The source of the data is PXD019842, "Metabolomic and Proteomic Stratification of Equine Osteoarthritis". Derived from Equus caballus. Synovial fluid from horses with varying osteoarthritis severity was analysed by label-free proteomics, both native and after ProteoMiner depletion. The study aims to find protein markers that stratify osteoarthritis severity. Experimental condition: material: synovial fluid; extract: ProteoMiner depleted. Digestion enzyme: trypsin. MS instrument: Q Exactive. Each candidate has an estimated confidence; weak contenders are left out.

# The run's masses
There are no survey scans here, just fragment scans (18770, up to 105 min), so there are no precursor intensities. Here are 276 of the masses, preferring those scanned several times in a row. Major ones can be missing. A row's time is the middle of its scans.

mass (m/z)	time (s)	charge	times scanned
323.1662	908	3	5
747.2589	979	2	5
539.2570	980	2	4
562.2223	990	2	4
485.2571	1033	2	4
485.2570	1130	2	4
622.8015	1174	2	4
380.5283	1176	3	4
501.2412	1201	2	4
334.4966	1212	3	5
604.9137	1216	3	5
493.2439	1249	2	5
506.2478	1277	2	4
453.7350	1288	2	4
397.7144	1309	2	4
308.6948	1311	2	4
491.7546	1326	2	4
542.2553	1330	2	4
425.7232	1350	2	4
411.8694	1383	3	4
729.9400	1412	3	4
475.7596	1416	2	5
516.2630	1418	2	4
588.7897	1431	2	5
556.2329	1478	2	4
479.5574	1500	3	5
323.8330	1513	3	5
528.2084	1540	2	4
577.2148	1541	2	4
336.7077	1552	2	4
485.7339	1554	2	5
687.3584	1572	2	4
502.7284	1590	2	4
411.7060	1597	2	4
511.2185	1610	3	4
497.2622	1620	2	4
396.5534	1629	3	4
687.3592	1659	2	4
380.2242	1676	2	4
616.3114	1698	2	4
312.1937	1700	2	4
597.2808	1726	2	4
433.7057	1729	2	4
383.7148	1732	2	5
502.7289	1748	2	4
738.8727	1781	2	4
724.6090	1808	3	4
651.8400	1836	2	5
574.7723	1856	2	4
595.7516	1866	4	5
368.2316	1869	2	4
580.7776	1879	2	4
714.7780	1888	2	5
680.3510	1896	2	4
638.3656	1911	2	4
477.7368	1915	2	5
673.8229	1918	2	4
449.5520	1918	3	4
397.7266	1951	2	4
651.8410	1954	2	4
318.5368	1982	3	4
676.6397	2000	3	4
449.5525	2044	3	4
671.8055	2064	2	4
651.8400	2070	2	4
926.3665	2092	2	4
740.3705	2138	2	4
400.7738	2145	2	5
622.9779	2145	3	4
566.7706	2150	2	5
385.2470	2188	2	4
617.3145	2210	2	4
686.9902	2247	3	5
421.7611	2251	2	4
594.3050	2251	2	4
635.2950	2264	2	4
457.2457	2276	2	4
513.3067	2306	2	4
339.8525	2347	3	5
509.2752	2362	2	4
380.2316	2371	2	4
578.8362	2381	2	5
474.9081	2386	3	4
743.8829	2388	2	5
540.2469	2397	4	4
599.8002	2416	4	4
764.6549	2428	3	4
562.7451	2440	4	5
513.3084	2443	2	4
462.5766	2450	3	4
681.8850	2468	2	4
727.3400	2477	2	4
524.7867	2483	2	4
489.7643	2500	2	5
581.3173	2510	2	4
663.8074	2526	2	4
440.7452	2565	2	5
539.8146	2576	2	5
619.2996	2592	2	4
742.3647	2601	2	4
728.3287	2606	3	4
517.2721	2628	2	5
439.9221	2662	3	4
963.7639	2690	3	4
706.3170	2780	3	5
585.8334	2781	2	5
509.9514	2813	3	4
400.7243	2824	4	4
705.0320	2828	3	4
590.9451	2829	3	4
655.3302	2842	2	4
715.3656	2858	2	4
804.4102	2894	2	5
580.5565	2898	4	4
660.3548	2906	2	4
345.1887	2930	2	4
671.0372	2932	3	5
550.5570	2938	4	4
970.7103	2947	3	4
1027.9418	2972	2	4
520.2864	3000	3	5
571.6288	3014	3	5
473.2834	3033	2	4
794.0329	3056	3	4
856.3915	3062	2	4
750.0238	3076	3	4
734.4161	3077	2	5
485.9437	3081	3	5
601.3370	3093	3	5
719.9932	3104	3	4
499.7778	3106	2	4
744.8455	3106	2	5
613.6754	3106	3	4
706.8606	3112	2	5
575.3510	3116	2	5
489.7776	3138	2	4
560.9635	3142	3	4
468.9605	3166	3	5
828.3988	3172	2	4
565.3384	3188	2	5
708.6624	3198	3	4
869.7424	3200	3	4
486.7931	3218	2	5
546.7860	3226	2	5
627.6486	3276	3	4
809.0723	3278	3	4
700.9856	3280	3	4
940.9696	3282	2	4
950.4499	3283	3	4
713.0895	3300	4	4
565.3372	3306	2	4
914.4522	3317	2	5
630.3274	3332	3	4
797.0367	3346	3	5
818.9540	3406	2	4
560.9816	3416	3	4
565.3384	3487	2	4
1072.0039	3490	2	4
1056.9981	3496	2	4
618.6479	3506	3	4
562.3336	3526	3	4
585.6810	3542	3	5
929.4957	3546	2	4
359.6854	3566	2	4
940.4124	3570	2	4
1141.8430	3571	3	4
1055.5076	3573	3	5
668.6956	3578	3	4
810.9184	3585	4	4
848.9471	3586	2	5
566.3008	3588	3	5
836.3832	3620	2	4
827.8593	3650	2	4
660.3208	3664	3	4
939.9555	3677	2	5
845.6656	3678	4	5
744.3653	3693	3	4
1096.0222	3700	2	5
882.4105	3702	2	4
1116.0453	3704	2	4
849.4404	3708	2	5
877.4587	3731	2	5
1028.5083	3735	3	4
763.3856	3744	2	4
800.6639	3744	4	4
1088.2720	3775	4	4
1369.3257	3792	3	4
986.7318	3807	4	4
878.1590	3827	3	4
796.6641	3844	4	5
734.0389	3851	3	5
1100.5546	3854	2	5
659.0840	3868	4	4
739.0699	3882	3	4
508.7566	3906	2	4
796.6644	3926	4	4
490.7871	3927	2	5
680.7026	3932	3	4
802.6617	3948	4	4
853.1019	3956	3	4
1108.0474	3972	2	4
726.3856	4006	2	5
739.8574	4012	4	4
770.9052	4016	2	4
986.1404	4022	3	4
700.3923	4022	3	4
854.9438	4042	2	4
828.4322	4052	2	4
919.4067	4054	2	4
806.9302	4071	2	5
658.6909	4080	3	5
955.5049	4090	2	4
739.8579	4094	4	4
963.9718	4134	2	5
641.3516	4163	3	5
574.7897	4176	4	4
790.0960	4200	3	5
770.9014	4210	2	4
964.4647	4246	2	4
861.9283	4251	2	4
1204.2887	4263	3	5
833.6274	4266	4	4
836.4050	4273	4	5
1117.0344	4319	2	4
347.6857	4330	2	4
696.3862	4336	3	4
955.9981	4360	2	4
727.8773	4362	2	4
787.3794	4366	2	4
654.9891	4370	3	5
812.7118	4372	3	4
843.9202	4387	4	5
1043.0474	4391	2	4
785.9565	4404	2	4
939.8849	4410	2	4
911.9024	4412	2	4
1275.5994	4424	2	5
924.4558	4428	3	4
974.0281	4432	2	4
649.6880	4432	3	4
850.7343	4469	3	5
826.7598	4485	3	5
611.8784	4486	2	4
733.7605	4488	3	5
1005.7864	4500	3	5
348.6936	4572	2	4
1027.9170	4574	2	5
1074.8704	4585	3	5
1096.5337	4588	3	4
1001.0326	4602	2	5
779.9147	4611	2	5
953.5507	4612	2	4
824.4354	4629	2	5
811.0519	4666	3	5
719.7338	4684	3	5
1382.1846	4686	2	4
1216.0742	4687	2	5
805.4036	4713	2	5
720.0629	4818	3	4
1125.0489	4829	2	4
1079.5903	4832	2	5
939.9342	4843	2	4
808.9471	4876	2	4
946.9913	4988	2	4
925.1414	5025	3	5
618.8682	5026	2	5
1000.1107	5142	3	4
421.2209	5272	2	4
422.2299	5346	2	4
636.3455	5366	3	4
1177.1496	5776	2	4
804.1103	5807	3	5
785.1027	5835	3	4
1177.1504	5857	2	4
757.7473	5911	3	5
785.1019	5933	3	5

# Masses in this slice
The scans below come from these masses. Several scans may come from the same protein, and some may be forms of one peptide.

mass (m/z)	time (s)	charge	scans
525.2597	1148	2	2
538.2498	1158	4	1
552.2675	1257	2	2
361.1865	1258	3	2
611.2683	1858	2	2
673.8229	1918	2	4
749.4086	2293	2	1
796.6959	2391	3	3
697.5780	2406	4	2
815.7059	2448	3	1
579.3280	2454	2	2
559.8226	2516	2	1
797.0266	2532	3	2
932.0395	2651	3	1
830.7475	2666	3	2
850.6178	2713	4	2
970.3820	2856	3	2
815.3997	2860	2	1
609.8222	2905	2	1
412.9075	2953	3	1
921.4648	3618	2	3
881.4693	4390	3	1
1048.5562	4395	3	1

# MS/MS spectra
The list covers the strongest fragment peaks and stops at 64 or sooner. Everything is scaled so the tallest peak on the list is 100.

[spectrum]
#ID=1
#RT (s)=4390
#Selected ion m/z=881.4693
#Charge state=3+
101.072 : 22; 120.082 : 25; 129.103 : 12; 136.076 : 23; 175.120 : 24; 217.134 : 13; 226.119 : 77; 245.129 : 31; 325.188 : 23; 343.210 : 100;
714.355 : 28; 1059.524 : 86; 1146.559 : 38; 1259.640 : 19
Peak identities: Imm-Q (101.072), Imm-F (120.082), y1 (175.120), a2 (217.134), internal PQ (226.119), b2 (245.129), internal PQV (325.188), y3 (343.210), y7 (714.355), y10 (1059.524), y11 (1146.559), y12 (1259.640)
Candidate sequences:
1) PFIFGVGAAQAPQVLSPTFGAQDPAR (0.90)
Protein: Secernin-2 (SCRN2, F7BCV1)

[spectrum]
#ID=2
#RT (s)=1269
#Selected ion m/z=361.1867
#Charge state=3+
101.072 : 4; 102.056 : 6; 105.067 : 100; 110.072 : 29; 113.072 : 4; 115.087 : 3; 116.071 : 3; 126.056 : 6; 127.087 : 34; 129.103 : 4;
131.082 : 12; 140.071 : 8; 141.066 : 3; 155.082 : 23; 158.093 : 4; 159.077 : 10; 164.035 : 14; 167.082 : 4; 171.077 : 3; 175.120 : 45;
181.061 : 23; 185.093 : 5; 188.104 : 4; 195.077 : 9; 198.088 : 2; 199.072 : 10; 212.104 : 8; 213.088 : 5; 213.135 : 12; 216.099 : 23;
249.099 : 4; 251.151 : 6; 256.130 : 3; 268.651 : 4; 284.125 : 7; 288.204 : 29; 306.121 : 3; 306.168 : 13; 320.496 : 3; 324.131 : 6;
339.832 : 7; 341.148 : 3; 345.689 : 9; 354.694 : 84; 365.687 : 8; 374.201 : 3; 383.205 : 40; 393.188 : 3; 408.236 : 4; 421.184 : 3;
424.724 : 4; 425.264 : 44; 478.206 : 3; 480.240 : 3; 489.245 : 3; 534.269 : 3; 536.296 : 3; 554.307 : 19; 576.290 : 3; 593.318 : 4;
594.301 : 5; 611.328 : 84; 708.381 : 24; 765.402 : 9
Peak identities: Imm-Q (101.072), Imm-E (102.056), Imm-H (110.072), internal GP-CO (127.087), internal TG-CO (131.082), internal TG-H2O (141.066), internal GP (155.082), y1-NH3 (158.093), internal TG (159.077), y1 (175.120), a2 (188.104), b2-H2O (198.088), b2-NH3 (199.072), internal GPG (212.104), y3^2 (213.135), b2 (216.099), internal HL (251.151), internal TGP (256.130), y4-H2O^2 (268.651), internal PGE (284.125), y2 (288.204), internal GEH-H2O (306.121), y5^2 (306.168), internal GEH (324.131), internal GPGE (341.148), y6-H2O^2 (345.689), y6^2 (354.694), y7-H2O^2 (374.201), y7^2 (383.205), y3-NH3 (408.236), internal PGEH (421.184), y8-H2O^2 (424.724), y3 (425.264), y9-NH3^2 (489.245), internal PGEHL (534.269), y4-H2O (536.296), y4 (554.307), y5-H2O (593.318), y5-NH3 (594.301), y5 (611.328), y6 (708.381), y7 (765.402)
Candidate sequences:
1) SQTGPGEHLR (0.99)
Protein: Thrombospondin-4 (THBS4, F7E0P3)

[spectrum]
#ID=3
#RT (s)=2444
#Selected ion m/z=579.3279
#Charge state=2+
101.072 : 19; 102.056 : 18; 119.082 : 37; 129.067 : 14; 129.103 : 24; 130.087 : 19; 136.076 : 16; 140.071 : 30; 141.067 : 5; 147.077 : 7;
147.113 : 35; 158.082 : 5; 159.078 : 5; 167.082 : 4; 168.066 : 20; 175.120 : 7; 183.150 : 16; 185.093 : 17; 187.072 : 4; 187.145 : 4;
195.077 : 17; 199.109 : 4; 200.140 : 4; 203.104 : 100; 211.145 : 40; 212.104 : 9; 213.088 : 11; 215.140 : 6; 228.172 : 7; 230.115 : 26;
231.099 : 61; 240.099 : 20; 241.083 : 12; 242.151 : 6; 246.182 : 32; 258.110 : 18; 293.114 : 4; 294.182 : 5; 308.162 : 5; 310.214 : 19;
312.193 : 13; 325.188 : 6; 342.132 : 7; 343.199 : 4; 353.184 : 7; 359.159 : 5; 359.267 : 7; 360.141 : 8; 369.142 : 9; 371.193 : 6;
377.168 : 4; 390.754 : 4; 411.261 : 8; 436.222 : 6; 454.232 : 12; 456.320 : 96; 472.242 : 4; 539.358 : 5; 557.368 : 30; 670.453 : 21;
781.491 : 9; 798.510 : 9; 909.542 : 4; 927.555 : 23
Peak identities: Imm-Q (101.072), Imm-E (102.056), y1-H2O (129.103), y1-NH3 (130.087), y1 (147.113), internal PL-CO (183.150), internal LT-CO (187.145), internal TP (199.109), a2 (203.104), internal PL (211.145), b2-H2O (213.088), internal LT (215.140), y2-H2O (228.172), internal EQ-CO (230.115), b2 (231.099), internal EQ-H2O (240.099), internal QL (242.151), y2 (246.182), internal EQ (258.110), internal LTP-H2O (294.182), internal PLV (310.214), internal LTP (312.193), internal QLT-H2O (325.188), b3-H2O (342.132), internal QLT (343.199), internal EQL-H2O (353.184), y3 (359.267), b3 (360.141), internal EQL (371.193), y7-H2O^2 (390.754), internal TPLV (411.261), y4 (456.320), internal EQLT (472.242), y5-H2O (539.358), y5 (557.368), y6 (670.453), y7-NH3 (781.491), y7 (798.510), y8-H2O (909.542), y8 (927.555)
Candidate sequences:
1) TQ[+0.9840]EQLTPLVK (0.99)
Protein: Apolipoprotein A-II (APOA2, P83704)

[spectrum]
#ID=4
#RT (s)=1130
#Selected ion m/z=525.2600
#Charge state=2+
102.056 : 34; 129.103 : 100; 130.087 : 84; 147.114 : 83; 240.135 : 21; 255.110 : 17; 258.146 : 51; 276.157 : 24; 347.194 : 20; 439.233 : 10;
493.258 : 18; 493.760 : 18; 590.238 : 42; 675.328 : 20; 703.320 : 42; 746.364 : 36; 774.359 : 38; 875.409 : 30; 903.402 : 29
Peak identities: Imm-E (102.056), y1-H2O (129.103), y1-NH3 (130.087), y1 (147.114), y2-H2O (258.146), y2 (276.157), y3 (347.194), y7^2 (439.233), b4 (590.238), a5 (675.328), b5 (703.320), a6 (746.364), b6 (774.359), a7 (875.409), b7 (903.402)
Candidate sequences:
1) [+57.0215]-DRC[+57.0215]TLAEK (0.90)
Protein: Cofilin 1 (CFL1, F7DXG8)

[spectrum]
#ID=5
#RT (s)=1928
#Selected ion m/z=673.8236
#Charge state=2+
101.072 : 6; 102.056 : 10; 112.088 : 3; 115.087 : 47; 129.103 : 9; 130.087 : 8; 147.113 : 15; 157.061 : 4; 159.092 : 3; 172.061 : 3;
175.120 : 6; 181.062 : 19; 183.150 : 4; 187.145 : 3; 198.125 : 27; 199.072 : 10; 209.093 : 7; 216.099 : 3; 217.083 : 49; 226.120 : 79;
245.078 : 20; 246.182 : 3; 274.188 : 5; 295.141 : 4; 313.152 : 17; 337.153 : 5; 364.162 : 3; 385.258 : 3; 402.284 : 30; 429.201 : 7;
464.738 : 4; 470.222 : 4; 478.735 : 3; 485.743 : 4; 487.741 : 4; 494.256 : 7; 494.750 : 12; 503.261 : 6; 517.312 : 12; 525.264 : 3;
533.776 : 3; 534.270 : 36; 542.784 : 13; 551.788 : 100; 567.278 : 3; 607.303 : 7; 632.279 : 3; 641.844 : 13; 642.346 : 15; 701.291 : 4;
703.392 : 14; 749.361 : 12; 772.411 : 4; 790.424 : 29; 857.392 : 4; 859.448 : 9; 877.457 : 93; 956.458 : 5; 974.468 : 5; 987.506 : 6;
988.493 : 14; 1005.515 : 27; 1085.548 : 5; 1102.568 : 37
Peak identities: Imm-Q (101.072), Imm-E (102.056), Imm-R-NH3 (112.088), y1-H2O (129.103), y1-NH3 (130.087), y1 (147.113), Imm-W (159.092), internal PQ-CO (198.125), internal QS (216.099), a2 (217.083), internal PQ (226.120), b2 (245.078), y2 (246.182), internal PQS-H2O (295.141), internal PQS (313.152), y3-NH3 (385.258), y3 (402.284), y8-H2O^2 (494.256), y8-NH3^2 (494.750), y8^2 (503.261), y4 (517.312), y9-H2O^2 (542.784), y9^2 (551.788), y10-H2O^2 (607.303), internal PQSSWD (701.291), y5 (703.392), y6-H2O (772.411), y6 (790.424), y7-H2O (859.448), y7 (877.457), y8-H2O (987.506), y8-NH3 (988.493), y8 (1005.515), y9-NH3 (1085.548), y9 (1102.568)
Candidate sequences:
1) DEPQSSWDRVK (0.99)
Protein: Apolipoprotein A-I (APOA1, A0A9L0RR06)

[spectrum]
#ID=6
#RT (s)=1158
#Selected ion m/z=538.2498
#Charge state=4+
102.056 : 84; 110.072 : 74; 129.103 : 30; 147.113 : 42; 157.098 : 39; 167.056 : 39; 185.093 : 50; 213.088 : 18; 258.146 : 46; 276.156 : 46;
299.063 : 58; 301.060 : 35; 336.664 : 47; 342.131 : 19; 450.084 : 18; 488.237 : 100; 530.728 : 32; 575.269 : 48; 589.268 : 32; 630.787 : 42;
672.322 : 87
Peak identities: Imm-E (102.056), Imm-H (110.072), y1-H2O (129.103), y1 (147.113), internal PS-CO (157.098), internal PS (185.093), internal PD (213.088), y2-H2O (258.146), y2 (276.156), y6^2 (336.664), internal PDE (342.131), y4 (488.237), y5 (575.269), b11^2 (589.268), b12-H2O^2 (630.787), y6 (672.322)
Candidate sequences:
1) VTHETSAHEGQTEAPSPDEK (0.90)
Protein: Ubiquitin carboxyl-terminal hydrolase (A0A9L0T3E8)

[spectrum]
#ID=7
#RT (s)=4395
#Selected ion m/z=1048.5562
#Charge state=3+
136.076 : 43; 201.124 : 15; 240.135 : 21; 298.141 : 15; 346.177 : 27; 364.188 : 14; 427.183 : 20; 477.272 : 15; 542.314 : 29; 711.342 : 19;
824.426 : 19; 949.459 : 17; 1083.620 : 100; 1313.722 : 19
Peak identities: Imm-Y (136.076), b2 (201.124), internal PAE (298.141), b3-H2O (346.177), b3 (364.188), internal PAEE (427.183), b4 (477.272), y10^2 (542.314), b9 (949.459), y10 (1083.620), y12 (1313.722)
Candidate sequences:
1) VTYLTAQGDPAEEVVGTVMVPGSQNNLLLK (0.60)
Protein: Collagen alpha-1(XIV) chain (COL14A1, A0A9L0RD15), if the peptide is right

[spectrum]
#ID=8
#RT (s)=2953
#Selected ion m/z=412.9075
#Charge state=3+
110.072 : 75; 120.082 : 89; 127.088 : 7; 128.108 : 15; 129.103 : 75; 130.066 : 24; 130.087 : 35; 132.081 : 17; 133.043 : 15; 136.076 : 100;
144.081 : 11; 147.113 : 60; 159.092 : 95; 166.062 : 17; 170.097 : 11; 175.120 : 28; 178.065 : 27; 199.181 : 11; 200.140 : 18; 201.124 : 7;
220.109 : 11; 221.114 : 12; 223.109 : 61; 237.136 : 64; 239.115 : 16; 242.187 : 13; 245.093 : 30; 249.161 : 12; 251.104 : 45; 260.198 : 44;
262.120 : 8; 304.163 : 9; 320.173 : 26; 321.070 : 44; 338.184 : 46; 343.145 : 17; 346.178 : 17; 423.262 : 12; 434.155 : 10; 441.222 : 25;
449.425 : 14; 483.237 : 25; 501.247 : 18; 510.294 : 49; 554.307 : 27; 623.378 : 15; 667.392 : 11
Peak identities: Imm-H (110.072), y1-H2O (129.103), y1-NH3 (130.087), Imm-Y (136.076), y1 (147.113), internal IS (201.124), internal SY-CO (223.109), b2 (237.136), internal HT (239.115), y2-H2O (242.187), internal SY (251.104), y2 (260.198), b3-H2O (320.173), b3 (338.184), y3 (423.262), b4-H2O (483.237), b4 (501.247), y4 (510.294), y5 (623.378)
Candidate sequences:
1) VHTYIISYLK (0.99)
Protein: EH domain containing 2 (EHD2, A0A9L0RQ67)

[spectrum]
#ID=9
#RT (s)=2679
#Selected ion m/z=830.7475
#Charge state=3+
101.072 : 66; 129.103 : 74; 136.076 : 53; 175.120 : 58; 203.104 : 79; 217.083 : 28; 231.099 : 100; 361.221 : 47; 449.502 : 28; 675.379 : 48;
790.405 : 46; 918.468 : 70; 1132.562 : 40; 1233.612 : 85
Peak identities: Imm-Q (101.072), y1 (175.120), a2 (203.104), internal TD (217.083), b2 (231.099), y3 (361.221), y6 (675.379), y7 (790.405), y8 (918.468), y10 (1132.562), y11 (1233.612)
Candidate sequences:
1) TEIDKPSQMQVTDVQDNSISVR (0.90)
Protein: Fibronectin (FN1, Q28377)

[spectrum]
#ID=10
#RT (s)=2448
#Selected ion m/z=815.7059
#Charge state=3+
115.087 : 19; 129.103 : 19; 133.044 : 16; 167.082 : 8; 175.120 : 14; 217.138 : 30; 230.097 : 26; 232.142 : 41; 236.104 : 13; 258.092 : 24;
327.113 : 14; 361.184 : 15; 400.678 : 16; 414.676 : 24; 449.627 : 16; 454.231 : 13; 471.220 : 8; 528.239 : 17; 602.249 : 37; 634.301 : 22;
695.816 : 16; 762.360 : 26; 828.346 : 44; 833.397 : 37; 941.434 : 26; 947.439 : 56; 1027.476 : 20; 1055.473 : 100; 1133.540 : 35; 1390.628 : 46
Peak identities: Imm-C(cam) (133.044), y1 (175.120), internal PC[+57.0215]-CO (230.097), y2 (232.142), internal PC[+57.0215] (258.092), y3 (361.184), b6^2 (414.676), internal NPEL (454.231), b7^2 (471.220), b8^2 (528.239), b4 (602.249), y5 (634.301), y12^2 (695.816), y6 (762.360), b6 (828.346), y7 (833.397), b7 (941.434), y8 (947.439), a8 (1027.476), b8 (1055.473), y10 (1133.540), y12 (1390.628)
Candidate sequences:
1) [+57.0215]-NC[+57.0215]RNPELNPC[+57.0215]SVNAQC[+57.0215]IEGR (0.75)
Protein: Thrombospondin-4 (THBS4, F7E0P3), if the peptide is right

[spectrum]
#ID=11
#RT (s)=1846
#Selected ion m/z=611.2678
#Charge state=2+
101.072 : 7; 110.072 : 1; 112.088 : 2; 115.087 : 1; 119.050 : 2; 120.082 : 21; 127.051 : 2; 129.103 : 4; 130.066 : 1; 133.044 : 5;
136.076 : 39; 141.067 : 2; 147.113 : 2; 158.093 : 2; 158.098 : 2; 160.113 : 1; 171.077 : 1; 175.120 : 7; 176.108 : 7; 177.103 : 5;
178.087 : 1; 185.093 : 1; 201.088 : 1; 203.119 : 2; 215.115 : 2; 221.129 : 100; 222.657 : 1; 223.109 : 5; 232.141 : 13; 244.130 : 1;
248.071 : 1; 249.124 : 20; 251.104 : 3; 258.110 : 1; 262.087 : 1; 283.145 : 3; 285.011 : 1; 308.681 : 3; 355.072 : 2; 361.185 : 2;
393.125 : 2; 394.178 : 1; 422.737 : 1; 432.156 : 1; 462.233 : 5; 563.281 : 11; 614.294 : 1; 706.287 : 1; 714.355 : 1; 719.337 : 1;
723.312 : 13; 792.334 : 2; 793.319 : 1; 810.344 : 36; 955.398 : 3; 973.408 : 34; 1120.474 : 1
Peak identities: Imm-R-NH3 (112.088), Imm-F (120.082), Imm-C(cam) (133.044), Imm-Y (136.076), y1-NH3 (158.093), y1 (175.120), y2-NH3 (215.115), a2 (221.129), internal YS-CO (223.109), y2 (232.141), internal SC[+57.0215] (248.071), b2 (249.124), internal YS (251.104), internal C[+57.0215]T (262.087), y3 (361.185), b3-H2O (394.178), y4 (462.233), y5 (563.281), y6-NH3 (706.287), y6 (723.312), y7-H2O (792.334), y7-NH3 (793.319), y7 (810.344), y8-H2O (955.398), y8 (973.408), y9 (1120.474)
Candidate sequences:
1) TFYSC[+57.0215]TTEGR (0.99)
Protein: Fibronectin (FN1, Q28377)

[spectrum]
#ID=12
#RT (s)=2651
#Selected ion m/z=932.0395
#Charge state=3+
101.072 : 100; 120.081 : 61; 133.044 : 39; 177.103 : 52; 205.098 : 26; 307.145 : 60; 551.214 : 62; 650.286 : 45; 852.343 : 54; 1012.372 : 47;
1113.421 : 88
Peak identities: Imm-Q (101.072), Imm-F (120.081), Imm-C(cam) (133.044), a2 (177.103), b2 (205.098), y2 (307.145), y4 (551.214), y5 (650.286), y7 (852.343), y8 (1012.372), y9 (1113.421)
Candidate sequences:
1) GFQC[+57.0215]GPC[+57.0215]PEGYTGNGVTC[+57.0215]SDVDEC[+57.0215]K (0.90)
Protein: Thrombospondin-4 (THBS4, F7E0P3)

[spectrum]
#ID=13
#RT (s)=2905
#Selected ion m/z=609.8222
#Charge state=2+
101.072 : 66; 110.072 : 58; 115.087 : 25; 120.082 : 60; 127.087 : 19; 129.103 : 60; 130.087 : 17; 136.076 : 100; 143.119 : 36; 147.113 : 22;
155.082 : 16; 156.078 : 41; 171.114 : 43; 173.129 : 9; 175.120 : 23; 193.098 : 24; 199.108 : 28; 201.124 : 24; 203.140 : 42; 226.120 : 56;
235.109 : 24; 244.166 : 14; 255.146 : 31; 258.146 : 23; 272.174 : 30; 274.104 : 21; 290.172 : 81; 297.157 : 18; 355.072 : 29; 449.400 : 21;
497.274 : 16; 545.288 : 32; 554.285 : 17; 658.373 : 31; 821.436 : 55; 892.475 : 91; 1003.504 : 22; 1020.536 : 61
Peak identities: Imm-Q (101.072), Imm-Y (136.076), a2 (171.114), y1 (175.120), b2 (199.108), y2-NH3 (255.146), y2 (272.174), internal PQA (297.157), y4 (545.288), y5 (658.373), y6 (821.436), y7 (892.475), y8-NH3 (1003.504), y8 (1020.536)
Candidate sequences:
1) TPQAYLC[+57.0215]LPR (0.99)
Protein: Epiphycan (EPYC, F6V4S1)

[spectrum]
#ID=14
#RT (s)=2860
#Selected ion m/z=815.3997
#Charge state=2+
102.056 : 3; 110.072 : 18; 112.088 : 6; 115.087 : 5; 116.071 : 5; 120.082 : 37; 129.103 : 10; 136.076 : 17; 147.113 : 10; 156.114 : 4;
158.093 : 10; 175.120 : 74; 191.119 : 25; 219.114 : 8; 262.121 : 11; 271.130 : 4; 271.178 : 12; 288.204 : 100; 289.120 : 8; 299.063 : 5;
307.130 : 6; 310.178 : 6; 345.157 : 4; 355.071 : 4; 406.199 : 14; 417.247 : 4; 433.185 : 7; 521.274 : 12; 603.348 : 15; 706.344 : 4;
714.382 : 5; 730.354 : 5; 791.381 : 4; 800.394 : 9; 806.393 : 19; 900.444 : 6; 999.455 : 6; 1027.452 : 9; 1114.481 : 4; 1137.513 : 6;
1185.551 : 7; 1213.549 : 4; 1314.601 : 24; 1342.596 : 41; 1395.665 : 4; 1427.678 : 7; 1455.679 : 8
Peak identities: Imm-E (102.056), Imm-R-NH3 (112.088), Imm-F (120.082), y1-NH3 (158.093), y1 (175.120), a2 (191.119), b2 (219.114), y2-NH3 (271.178), y2 (288.204), b4-H2O (345.157), y3 (417.247), y5 (603.348), y13^2 (706.344), prec-H2O^2 (806.393), a10 (999.455), b10 (1027.452), b11 (1114.481), y10-NH3 (1137.513), a12 (1185.551), b12 (1213.549), a13 (1314.601), b13 (1342.596), a14 (1427.678), b14 (1455.679)
Candidate sequences:
1) AFSGLSQNAESVELR + a sodium ion in place of a proton (+21.982 Da) (site open) (0.40)
Protein: Thrombospondin-4 (THBS4, F7E0P3), if the peptide is right

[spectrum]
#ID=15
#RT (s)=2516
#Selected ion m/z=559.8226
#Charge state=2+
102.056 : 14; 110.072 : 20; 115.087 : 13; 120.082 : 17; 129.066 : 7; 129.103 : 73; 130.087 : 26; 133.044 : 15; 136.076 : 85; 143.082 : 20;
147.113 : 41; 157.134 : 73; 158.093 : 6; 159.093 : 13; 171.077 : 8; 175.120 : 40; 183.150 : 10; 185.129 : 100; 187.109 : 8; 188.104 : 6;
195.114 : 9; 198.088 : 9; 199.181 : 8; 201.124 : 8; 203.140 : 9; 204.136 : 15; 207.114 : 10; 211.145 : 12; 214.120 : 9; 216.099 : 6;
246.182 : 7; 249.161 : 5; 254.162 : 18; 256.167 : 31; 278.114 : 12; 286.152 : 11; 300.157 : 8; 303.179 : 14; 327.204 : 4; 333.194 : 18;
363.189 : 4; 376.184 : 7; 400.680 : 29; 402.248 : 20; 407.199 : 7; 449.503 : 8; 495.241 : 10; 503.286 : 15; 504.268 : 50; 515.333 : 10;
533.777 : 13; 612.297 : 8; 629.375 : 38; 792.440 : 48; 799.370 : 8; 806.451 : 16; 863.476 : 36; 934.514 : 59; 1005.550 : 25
Peak identities: internal AA-CO (115.087), Imm-Y (136.076), internal AA (143.082), a2 (157.134), y1-NH3 (158.093), y1 (175.120), b2 (185.129), internal AAA (214.120), b3 (256.167), internal YN (278.114), y2-NH3 (286.152), y2 (303.179), b4 (327.204), y3 (402.248), y4 (515.333), y5 (629.375), y6 (792.440), y7 (863.476), y8 (934.514), y9 (1005.550)
Candidate sequences:
1) LAAAYNLVQR (0.99)
Protein: ATP-dependent 6-phosphofructokinase (PFKL, A0A9L0S0F5)

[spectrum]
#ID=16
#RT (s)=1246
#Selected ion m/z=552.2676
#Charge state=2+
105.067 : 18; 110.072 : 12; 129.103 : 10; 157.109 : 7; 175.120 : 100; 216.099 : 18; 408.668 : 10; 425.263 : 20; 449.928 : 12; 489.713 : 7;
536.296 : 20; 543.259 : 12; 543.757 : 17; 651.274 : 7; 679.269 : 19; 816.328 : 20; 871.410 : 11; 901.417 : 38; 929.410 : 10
Peak identities: Imm-H (110.072), y1-H2O (157.109), y1 (175.120), b2 (216.099), b8^2 (408.668), y3 (425.263), prec-H2O^2 (543.259), prec-NH3^2 (543.757), a7 (651.274), b7 (679.269), b8 (816.328), y8-NH3 (871.410), a9 (901.417), b9 (929.410)
Candidate sequences:
1) SQTGPGEHLR, carrying a sodium ion in place of a proton (+21.982 Da) at an undetermined site (0.30)
Protein: Thrombospondin-4 (THBS4, F7E0P3), if the peptide is right

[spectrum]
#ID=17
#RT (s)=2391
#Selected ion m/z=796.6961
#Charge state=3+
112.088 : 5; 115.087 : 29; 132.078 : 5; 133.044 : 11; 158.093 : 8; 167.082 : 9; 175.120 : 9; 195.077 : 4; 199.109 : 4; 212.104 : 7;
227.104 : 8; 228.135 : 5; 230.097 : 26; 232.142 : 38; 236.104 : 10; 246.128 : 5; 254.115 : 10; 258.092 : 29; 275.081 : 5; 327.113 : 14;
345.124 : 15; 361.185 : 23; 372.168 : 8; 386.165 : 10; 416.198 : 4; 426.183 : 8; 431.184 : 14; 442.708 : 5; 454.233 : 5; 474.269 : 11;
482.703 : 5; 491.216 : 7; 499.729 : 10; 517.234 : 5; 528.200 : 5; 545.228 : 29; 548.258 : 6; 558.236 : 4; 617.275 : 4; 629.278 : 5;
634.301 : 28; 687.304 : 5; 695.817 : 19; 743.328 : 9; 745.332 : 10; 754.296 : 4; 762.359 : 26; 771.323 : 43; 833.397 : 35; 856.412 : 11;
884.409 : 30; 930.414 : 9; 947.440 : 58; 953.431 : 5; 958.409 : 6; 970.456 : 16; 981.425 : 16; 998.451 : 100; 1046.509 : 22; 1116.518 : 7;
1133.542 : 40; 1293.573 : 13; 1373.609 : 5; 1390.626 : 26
Peak identities: Imm-R-NH3 (112.088), Imm-C(cam) (133.044), y1-NH3 (158.093), y1 (175.120), internal PE-CO (199.109), internal NP (212.104), internal PE (227.104), internal LN (228.135), internal PC[+57.0215]-CO (230.097), y2 (232.142), internal PC[+57.0215] (258.092), b2 (275.081), internal PC[+57.0215]S-H2O (327.113), internal PC[+57.0215]S (345.124), y3 (361.185), b6^2 (386.165), b3 (431.184), b7^2 (442.708), internal NPEL (454.233), y4 (474.269), b8-NH3^2 (491.216), b8^2 (499.729), a4 (517.234), b4-NH3 (528.200), b4 (545.228), b9^2 (548.258), internal PC[+57.0215]SVN (558.236), y5-NH3 (617.275), internal PC[+57.0215]SVNA (629.278), y5 (634.301), y12-NH3^2 (687.304), y12^2 (695.817), a6 (743.328), y6-NH3 (745.332), b6-NH3 (754.296), y6 (762.359), b6 (771.323), y7 (833.397), a7 (856.412), b7 (884.409), y8-NH3 (930.414), y8 (947.440), a8 (970.456), b8-NH3 (981.425), b8 (998.451), y9 (1046.509), y10-NH3 (1116.518), y10 (1133.542), y11 (1293.573), y12-NH3 (1373.609), y12 (1390.626)
Candidate sequences:
1) NC[+57.0215]RNPELNPC[+57.0215]SVNAQC[+57.0215]IEGR (0.99)
Protein: Thrombospondin-4 (THBS4, F7E0P3)

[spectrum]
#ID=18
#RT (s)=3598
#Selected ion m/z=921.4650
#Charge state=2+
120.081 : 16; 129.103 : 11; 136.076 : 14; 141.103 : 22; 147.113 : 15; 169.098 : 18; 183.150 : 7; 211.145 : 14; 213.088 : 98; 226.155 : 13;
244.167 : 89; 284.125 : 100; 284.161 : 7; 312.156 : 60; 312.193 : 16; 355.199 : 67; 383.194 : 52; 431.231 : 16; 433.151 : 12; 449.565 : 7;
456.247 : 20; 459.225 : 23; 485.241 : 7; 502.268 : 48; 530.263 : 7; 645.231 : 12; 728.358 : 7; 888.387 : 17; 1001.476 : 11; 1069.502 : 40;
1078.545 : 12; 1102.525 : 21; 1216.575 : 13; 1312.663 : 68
Peak identities: Imm-F (120.081), y1-H2O (129.103), a2 (141.103), y1 (147.113), b2 (169.098), internal PL-CO (183.150), internal PL (211.145), internal PD (213.088), y2-H2O (226.155), y2 (244.167), b3 (284.125), internal PDV (312.156), internal PLT (312.193), a4 (355.199), b4 (383.194), internal C[+57.0215]GNT (433.151), y4 (456.247), internal PDVF (459.225), a5 (502.268), b5 (530.263), y7 (728.358), y8 (888.387), y9 (1001.476), y10 (1102.525), y12 (1312.663)
Candidate sequences:
1) APDVFPLTIC[+57.0215]GNTPDPK (0.99)
Protein: Immunoglobulin heavy constant mu (IGHM, H9GZQ9)

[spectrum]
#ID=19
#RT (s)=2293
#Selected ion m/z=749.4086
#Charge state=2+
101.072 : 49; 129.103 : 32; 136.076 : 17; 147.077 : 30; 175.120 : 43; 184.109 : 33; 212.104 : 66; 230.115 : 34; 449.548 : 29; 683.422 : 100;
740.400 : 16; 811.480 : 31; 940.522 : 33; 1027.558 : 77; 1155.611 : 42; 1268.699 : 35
Peak identities: a1 (101.072), y1 (175.120), b2-H2O (212.104), b2 (230.115), y6 (683.422), prec-H2O^2 (740.400), y7 (811.480), y8 (940.522), y9 (1027.558), y10 (1155.611), y11 (1268.699)
Candidate sequences:
1) QTLQSEQPLQVAR (0.99)
Protein: 26S proteasome regulatory subunit 7 (PSMC2, A0A3Q2KTE7)

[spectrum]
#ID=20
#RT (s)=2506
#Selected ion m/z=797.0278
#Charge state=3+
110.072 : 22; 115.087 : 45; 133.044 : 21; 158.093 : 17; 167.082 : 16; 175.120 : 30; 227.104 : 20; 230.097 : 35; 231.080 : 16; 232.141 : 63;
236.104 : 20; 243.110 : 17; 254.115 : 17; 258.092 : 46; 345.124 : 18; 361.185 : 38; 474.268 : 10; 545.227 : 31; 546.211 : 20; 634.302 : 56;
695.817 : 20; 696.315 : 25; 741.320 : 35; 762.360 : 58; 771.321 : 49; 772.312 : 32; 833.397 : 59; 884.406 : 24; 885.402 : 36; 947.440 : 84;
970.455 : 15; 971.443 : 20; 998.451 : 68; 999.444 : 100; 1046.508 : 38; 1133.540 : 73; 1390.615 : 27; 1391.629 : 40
Peak identities: Imm-C(cam) (133.044), y1-NH3 (158.093), y1 (175.120), internal PE (227.104), internal PC[+57.0215]-CO (230.097), y2 (232.141), internal PC[+57.0215] (258.092), internal PC[+57.0215]S (345.124), y3 (361.185), y4 (474.268), b4 (545.227), y5 (634.302), y12^2 (695.817), y12^2 isotope (696.315), y6 (762.360), b6 (771.321), y7 (833.397), b7 (884.406), y8 (947.440), a8 (971.443), b8 (999.444), y9 (1046.508), y10 (1133.540), y12 (1390.615), y12 isotope (1391.629)
Candidate sequences:
1) NC[+57.0215]RNPELN[+0.9840]PC[+57.0215]SVNAQC[+57.0215]IEGR (0.45)
2) NC[+57.0215]RNPELNPC[+57.0215]SVNAQC[+57.0215]IEGR with an M+1 precursor (0.30)
3) NC[+57.0215]RN[+0.9840]PELNPC[+57.0215]SVNAQC[+57.0215]IEGR (0.10)
Protein: Thrombospondin-4 (THBS4, F7E0P3)

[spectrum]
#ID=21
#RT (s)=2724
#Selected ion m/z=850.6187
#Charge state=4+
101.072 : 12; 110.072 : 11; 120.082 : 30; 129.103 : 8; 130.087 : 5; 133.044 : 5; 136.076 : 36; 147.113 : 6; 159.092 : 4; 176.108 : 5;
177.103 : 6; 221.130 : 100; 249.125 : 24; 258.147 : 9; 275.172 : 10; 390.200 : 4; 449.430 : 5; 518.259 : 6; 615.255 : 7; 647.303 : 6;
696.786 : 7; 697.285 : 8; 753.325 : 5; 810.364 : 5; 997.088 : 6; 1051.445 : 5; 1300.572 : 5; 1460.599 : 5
Peak identities: Imm-Q (101.072), Imm-H (110.072), Imm-F (120.082), y1-H2O (129.103), y1-NH3 (130.087), Imm-C(cam) (133.044), Imm-Y (136.076), y1 (147.113), Imm-W (159.092), a2 (221.130), b2 (249.125), y2-NH3 (258.147), y2 (275.172), y3 (390.200), y4 (518.259), y5 (647.303), y6 (810.364), y11 (1300.572), y12 (1460.599)
Candidate sequences:
1) TFYSC[+57.0215]TTEGRQDGHLWC[+57.0215]STTSNYEQDQK (0.90)
Protein: Fibronectin (FN1, Q28377)

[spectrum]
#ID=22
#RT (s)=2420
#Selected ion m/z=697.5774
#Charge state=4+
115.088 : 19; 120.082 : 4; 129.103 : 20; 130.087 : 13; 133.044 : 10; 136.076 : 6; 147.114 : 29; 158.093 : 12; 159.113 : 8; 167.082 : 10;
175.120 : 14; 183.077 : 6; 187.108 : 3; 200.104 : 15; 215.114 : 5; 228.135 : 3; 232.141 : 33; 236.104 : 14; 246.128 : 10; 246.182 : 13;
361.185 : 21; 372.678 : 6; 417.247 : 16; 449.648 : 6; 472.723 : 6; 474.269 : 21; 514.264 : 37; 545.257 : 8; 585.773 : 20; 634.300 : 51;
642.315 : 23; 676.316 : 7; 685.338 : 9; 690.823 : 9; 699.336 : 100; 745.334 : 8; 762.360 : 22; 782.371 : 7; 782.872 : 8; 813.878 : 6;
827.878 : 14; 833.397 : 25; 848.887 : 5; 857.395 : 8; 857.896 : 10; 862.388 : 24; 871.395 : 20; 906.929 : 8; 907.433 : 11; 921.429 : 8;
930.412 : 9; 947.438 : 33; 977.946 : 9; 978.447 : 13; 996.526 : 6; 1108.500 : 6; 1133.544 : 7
Compared with scan 17, this peptide measures about 399.21 Da heavier. Shared peaks include that scan's y2, y3, y4, y5, y6, y7, y8 and y10. Shifted by that mass, divided by the ion's charge: scan 17's b6^2 to 585.773 (b9^2 here), b7^2 to 642.315 (b10^2 here), b8^2 to 699.336 (b11^2 here).
Peak identities: Imm-C(cam) (133.044), y1-NH3 (158.093), internal SV-CO (159.113), y1 (175.120), internal SV (187.108), internal AQ (200.104), y2-NH3 (215.114), internal LN (228.135), y2 (232.141), y3 (361.185), y6-H2O^2 (372.678), b7^2 (472.723), y4 (474.269), b4 (514.264), b9^2 (585.773), y5 (634.300), b10^2 (642.315), b11-NH3^2 (690.823), b11^2 (699.336), y6-NH3 (745.334), y6 (762.360), b13^2 (827.878), y7 (833.397), b14-H2O^2 (862.388), b14^2 (871.395), y8-NH3 (930.412), y8 (947.438), b16^2 (977.946), b16^2 isotope (978.447), y10 (1133.544)
Candidate sequences:
1) IERN[+0.9840]C[+57.0215]RNPELNPC[+57.0215]SVNAQC[+57.0215]IEGR (0.55)
2) IERNC[+57.0215]RN[+0.9840]PELNPC[+57.0215]SVNAQC[+57.0215]IEGR (0.40)
Positional isomers that this scan does not fully resolve.
Protein: Thrombospondin-4 (THBS4, F7E0P3)

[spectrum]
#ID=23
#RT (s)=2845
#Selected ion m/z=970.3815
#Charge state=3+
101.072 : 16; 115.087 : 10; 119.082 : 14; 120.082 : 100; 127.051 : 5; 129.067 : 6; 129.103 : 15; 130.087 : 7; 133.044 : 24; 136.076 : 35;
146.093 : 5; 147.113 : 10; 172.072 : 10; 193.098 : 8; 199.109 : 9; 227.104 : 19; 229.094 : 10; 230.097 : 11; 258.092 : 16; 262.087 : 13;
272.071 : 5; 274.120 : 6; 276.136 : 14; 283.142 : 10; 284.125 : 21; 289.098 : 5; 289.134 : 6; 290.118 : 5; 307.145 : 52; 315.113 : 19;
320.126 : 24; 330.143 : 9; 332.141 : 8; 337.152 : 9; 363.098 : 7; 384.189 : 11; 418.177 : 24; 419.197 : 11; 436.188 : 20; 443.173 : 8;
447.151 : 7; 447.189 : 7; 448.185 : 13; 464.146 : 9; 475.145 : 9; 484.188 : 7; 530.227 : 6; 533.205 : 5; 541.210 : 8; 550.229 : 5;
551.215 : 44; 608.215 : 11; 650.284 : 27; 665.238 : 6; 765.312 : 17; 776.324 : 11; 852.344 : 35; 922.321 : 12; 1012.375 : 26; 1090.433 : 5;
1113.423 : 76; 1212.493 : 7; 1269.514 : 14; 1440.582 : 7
Against scan 12, this peptide measures about 115.03 Da heavier. Shared peaks include that scan's y2, y4, y5, y7, y8 and y9. Shifted by that mass: that scan's b2 to 320.126 (b3 here).
Peak identities: Imm-Q (101.072), Imm-F (120.082), y1-H2O (129.103), y1-NH3 (130.087), Imm-C(cam) (133.044), Imm-Y (136.076), y1 (147.113), internal GN (172.072), internal PE-CO (199.109), internal PE (227.104), internal GNG (229.094), internal PC[+57.0215]-CO (230.097), internal PC[+57.0215] (258.092), internal TC[+57.0215] (262.087), internal FQ (276.136), internal PEG (284.125), internal QC[+57.0215] (289.098), y2-H2O (289.134), y2-NH3 (290.118), y2 (307.145), internal C[+57.0215]GP (315.113), b3 (320.126), internal TGNG (330.143), internal C[+57.0215]SD (363.098), y3-H2O (418.177), y3 (436.188), internal QC[+57.0215]GP (443.173), internal PEGY (447.189), b4 (448.185), internal TC[+57.0215]SD (464.146), internal C[+57.0215]GPC[+57.0215] (475.145), internal PC[+57.0215]PE (484.188), y4-H2O (533.205), internal PC[+57.0215]PEG (541.210), y4 (551.215), b5 (608.215), y5 (650.284), b6 (665.238), y6 (765.312), y7 (852.344), b8 (922.321), y8 (1012.375), y9 (1113.423), y10 (1212.493), y11 (1269.514), y13 (1440.582)
Candidate sequences:
1) DGFQC[+57.0215]GPC[+57.0215]PEGYTGNGVTC[+57.0215]SDVDEC[+57.0215]K (0.99)
Protein: Thrombospondin-4 (THBS4, F7E0P3)

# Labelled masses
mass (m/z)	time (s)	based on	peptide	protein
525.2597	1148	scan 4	[+57.0215]-DRC[+57.0215]TLAEK	CFL1
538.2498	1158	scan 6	VTHETSAHEGQTEAPSPDEK	Ubiquitin carboxyl-terminal hydrolase (A0A9L0T3E8)
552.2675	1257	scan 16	SQTGPGEHLR + a sodium ion in place of a proton (+21.982 Da) (site open) (only a guess)	THBS4, if the peptide is right
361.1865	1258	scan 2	SQTGPGEHLR	THBS4
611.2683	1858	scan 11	TFYSC[+57.0215]TTEGR	FN1
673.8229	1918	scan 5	DEPQSSWDRVK	APOA1
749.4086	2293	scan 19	QTLQSEQPLQVAR	PSMC2
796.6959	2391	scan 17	NC[+57.0215]RNPELNPC[+57.0215]SVNAQC[+57.0215]IEGR	THBS4
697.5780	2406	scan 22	IERN[+0.9840]C[+57.0215]RNPELNPC[+57.0215]SVNAQC[+57.0215]IEGR (site uncertain)	THBS4
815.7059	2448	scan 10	[+57.0215]-NC[+57.0215]RNPELNPC[+57.0215]SVNAQC[+57.0215]IEGR (uncertain)	THBS4, if the peptide is right
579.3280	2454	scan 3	TQ[+0.9840]EQLTPLVK	APOA2
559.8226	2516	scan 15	LAAAYNLVQR	PFKL
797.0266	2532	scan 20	NC[+57.0215]RNPELN[+0.9840]PC[+57.0215]SVNAQC[+57.0215]IEGR (modification uncertain)	THBS4
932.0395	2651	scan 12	GFQC[+57.0215]GPC[+57.0215]PEGYTGNGVTC[+57.0215]SDVDEC[+57.0215]K	THBS4
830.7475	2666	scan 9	TEIDKPSQMQVTDVQDNSISVR	FN1
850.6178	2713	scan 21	TFYSC[+57.0215]TTEGRQDGHLWC[+57.0215]STTSNYEQDQK	FN1
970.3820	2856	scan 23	DGFQC[+57.0215]GPC[+57.0215]PEGYTGNGVTC[+57.0215]SDVDEC[+57.0215]K	THBS4
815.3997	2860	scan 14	AFSGLSQNAESVELR + a sodium ion in place of a proton (+21.982 Da) (site open) (only a guess)	THBS4, if the peptide is right
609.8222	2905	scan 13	TPQAYLC[+57.0215]LPR	EPYC
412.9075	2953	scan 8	VHTYIISYLK	EHD2
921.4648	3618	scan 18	APDVFPLTIC[+57.0215]GNTPDPK	IGHM
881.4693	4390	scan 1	PFIFGVGAAQAPQVLSPTFGAQDPAR	SCRN2
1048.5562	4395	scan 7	VTYLTAQGDPAEEVVGTVMVPGSQNNLLLK (uncertain)	COL14A1, if the peptide is right

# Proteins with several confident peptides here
- Scans 2, 12, 17, 20, 22 and 23: 5 peptides of Thrombospondin-4 (THBS4, F7E0P3). These scans cover residues 306-331, 420-442 and 841-850 of its 961 residues. Scans 10, 14 and 16 may belong here too.
- Scans 9, 11 and 21: 3 peptides of Fibronectin (FN1, Q28377). These scans cover residues 370-397 and 1631-1652 of its 2477 residues.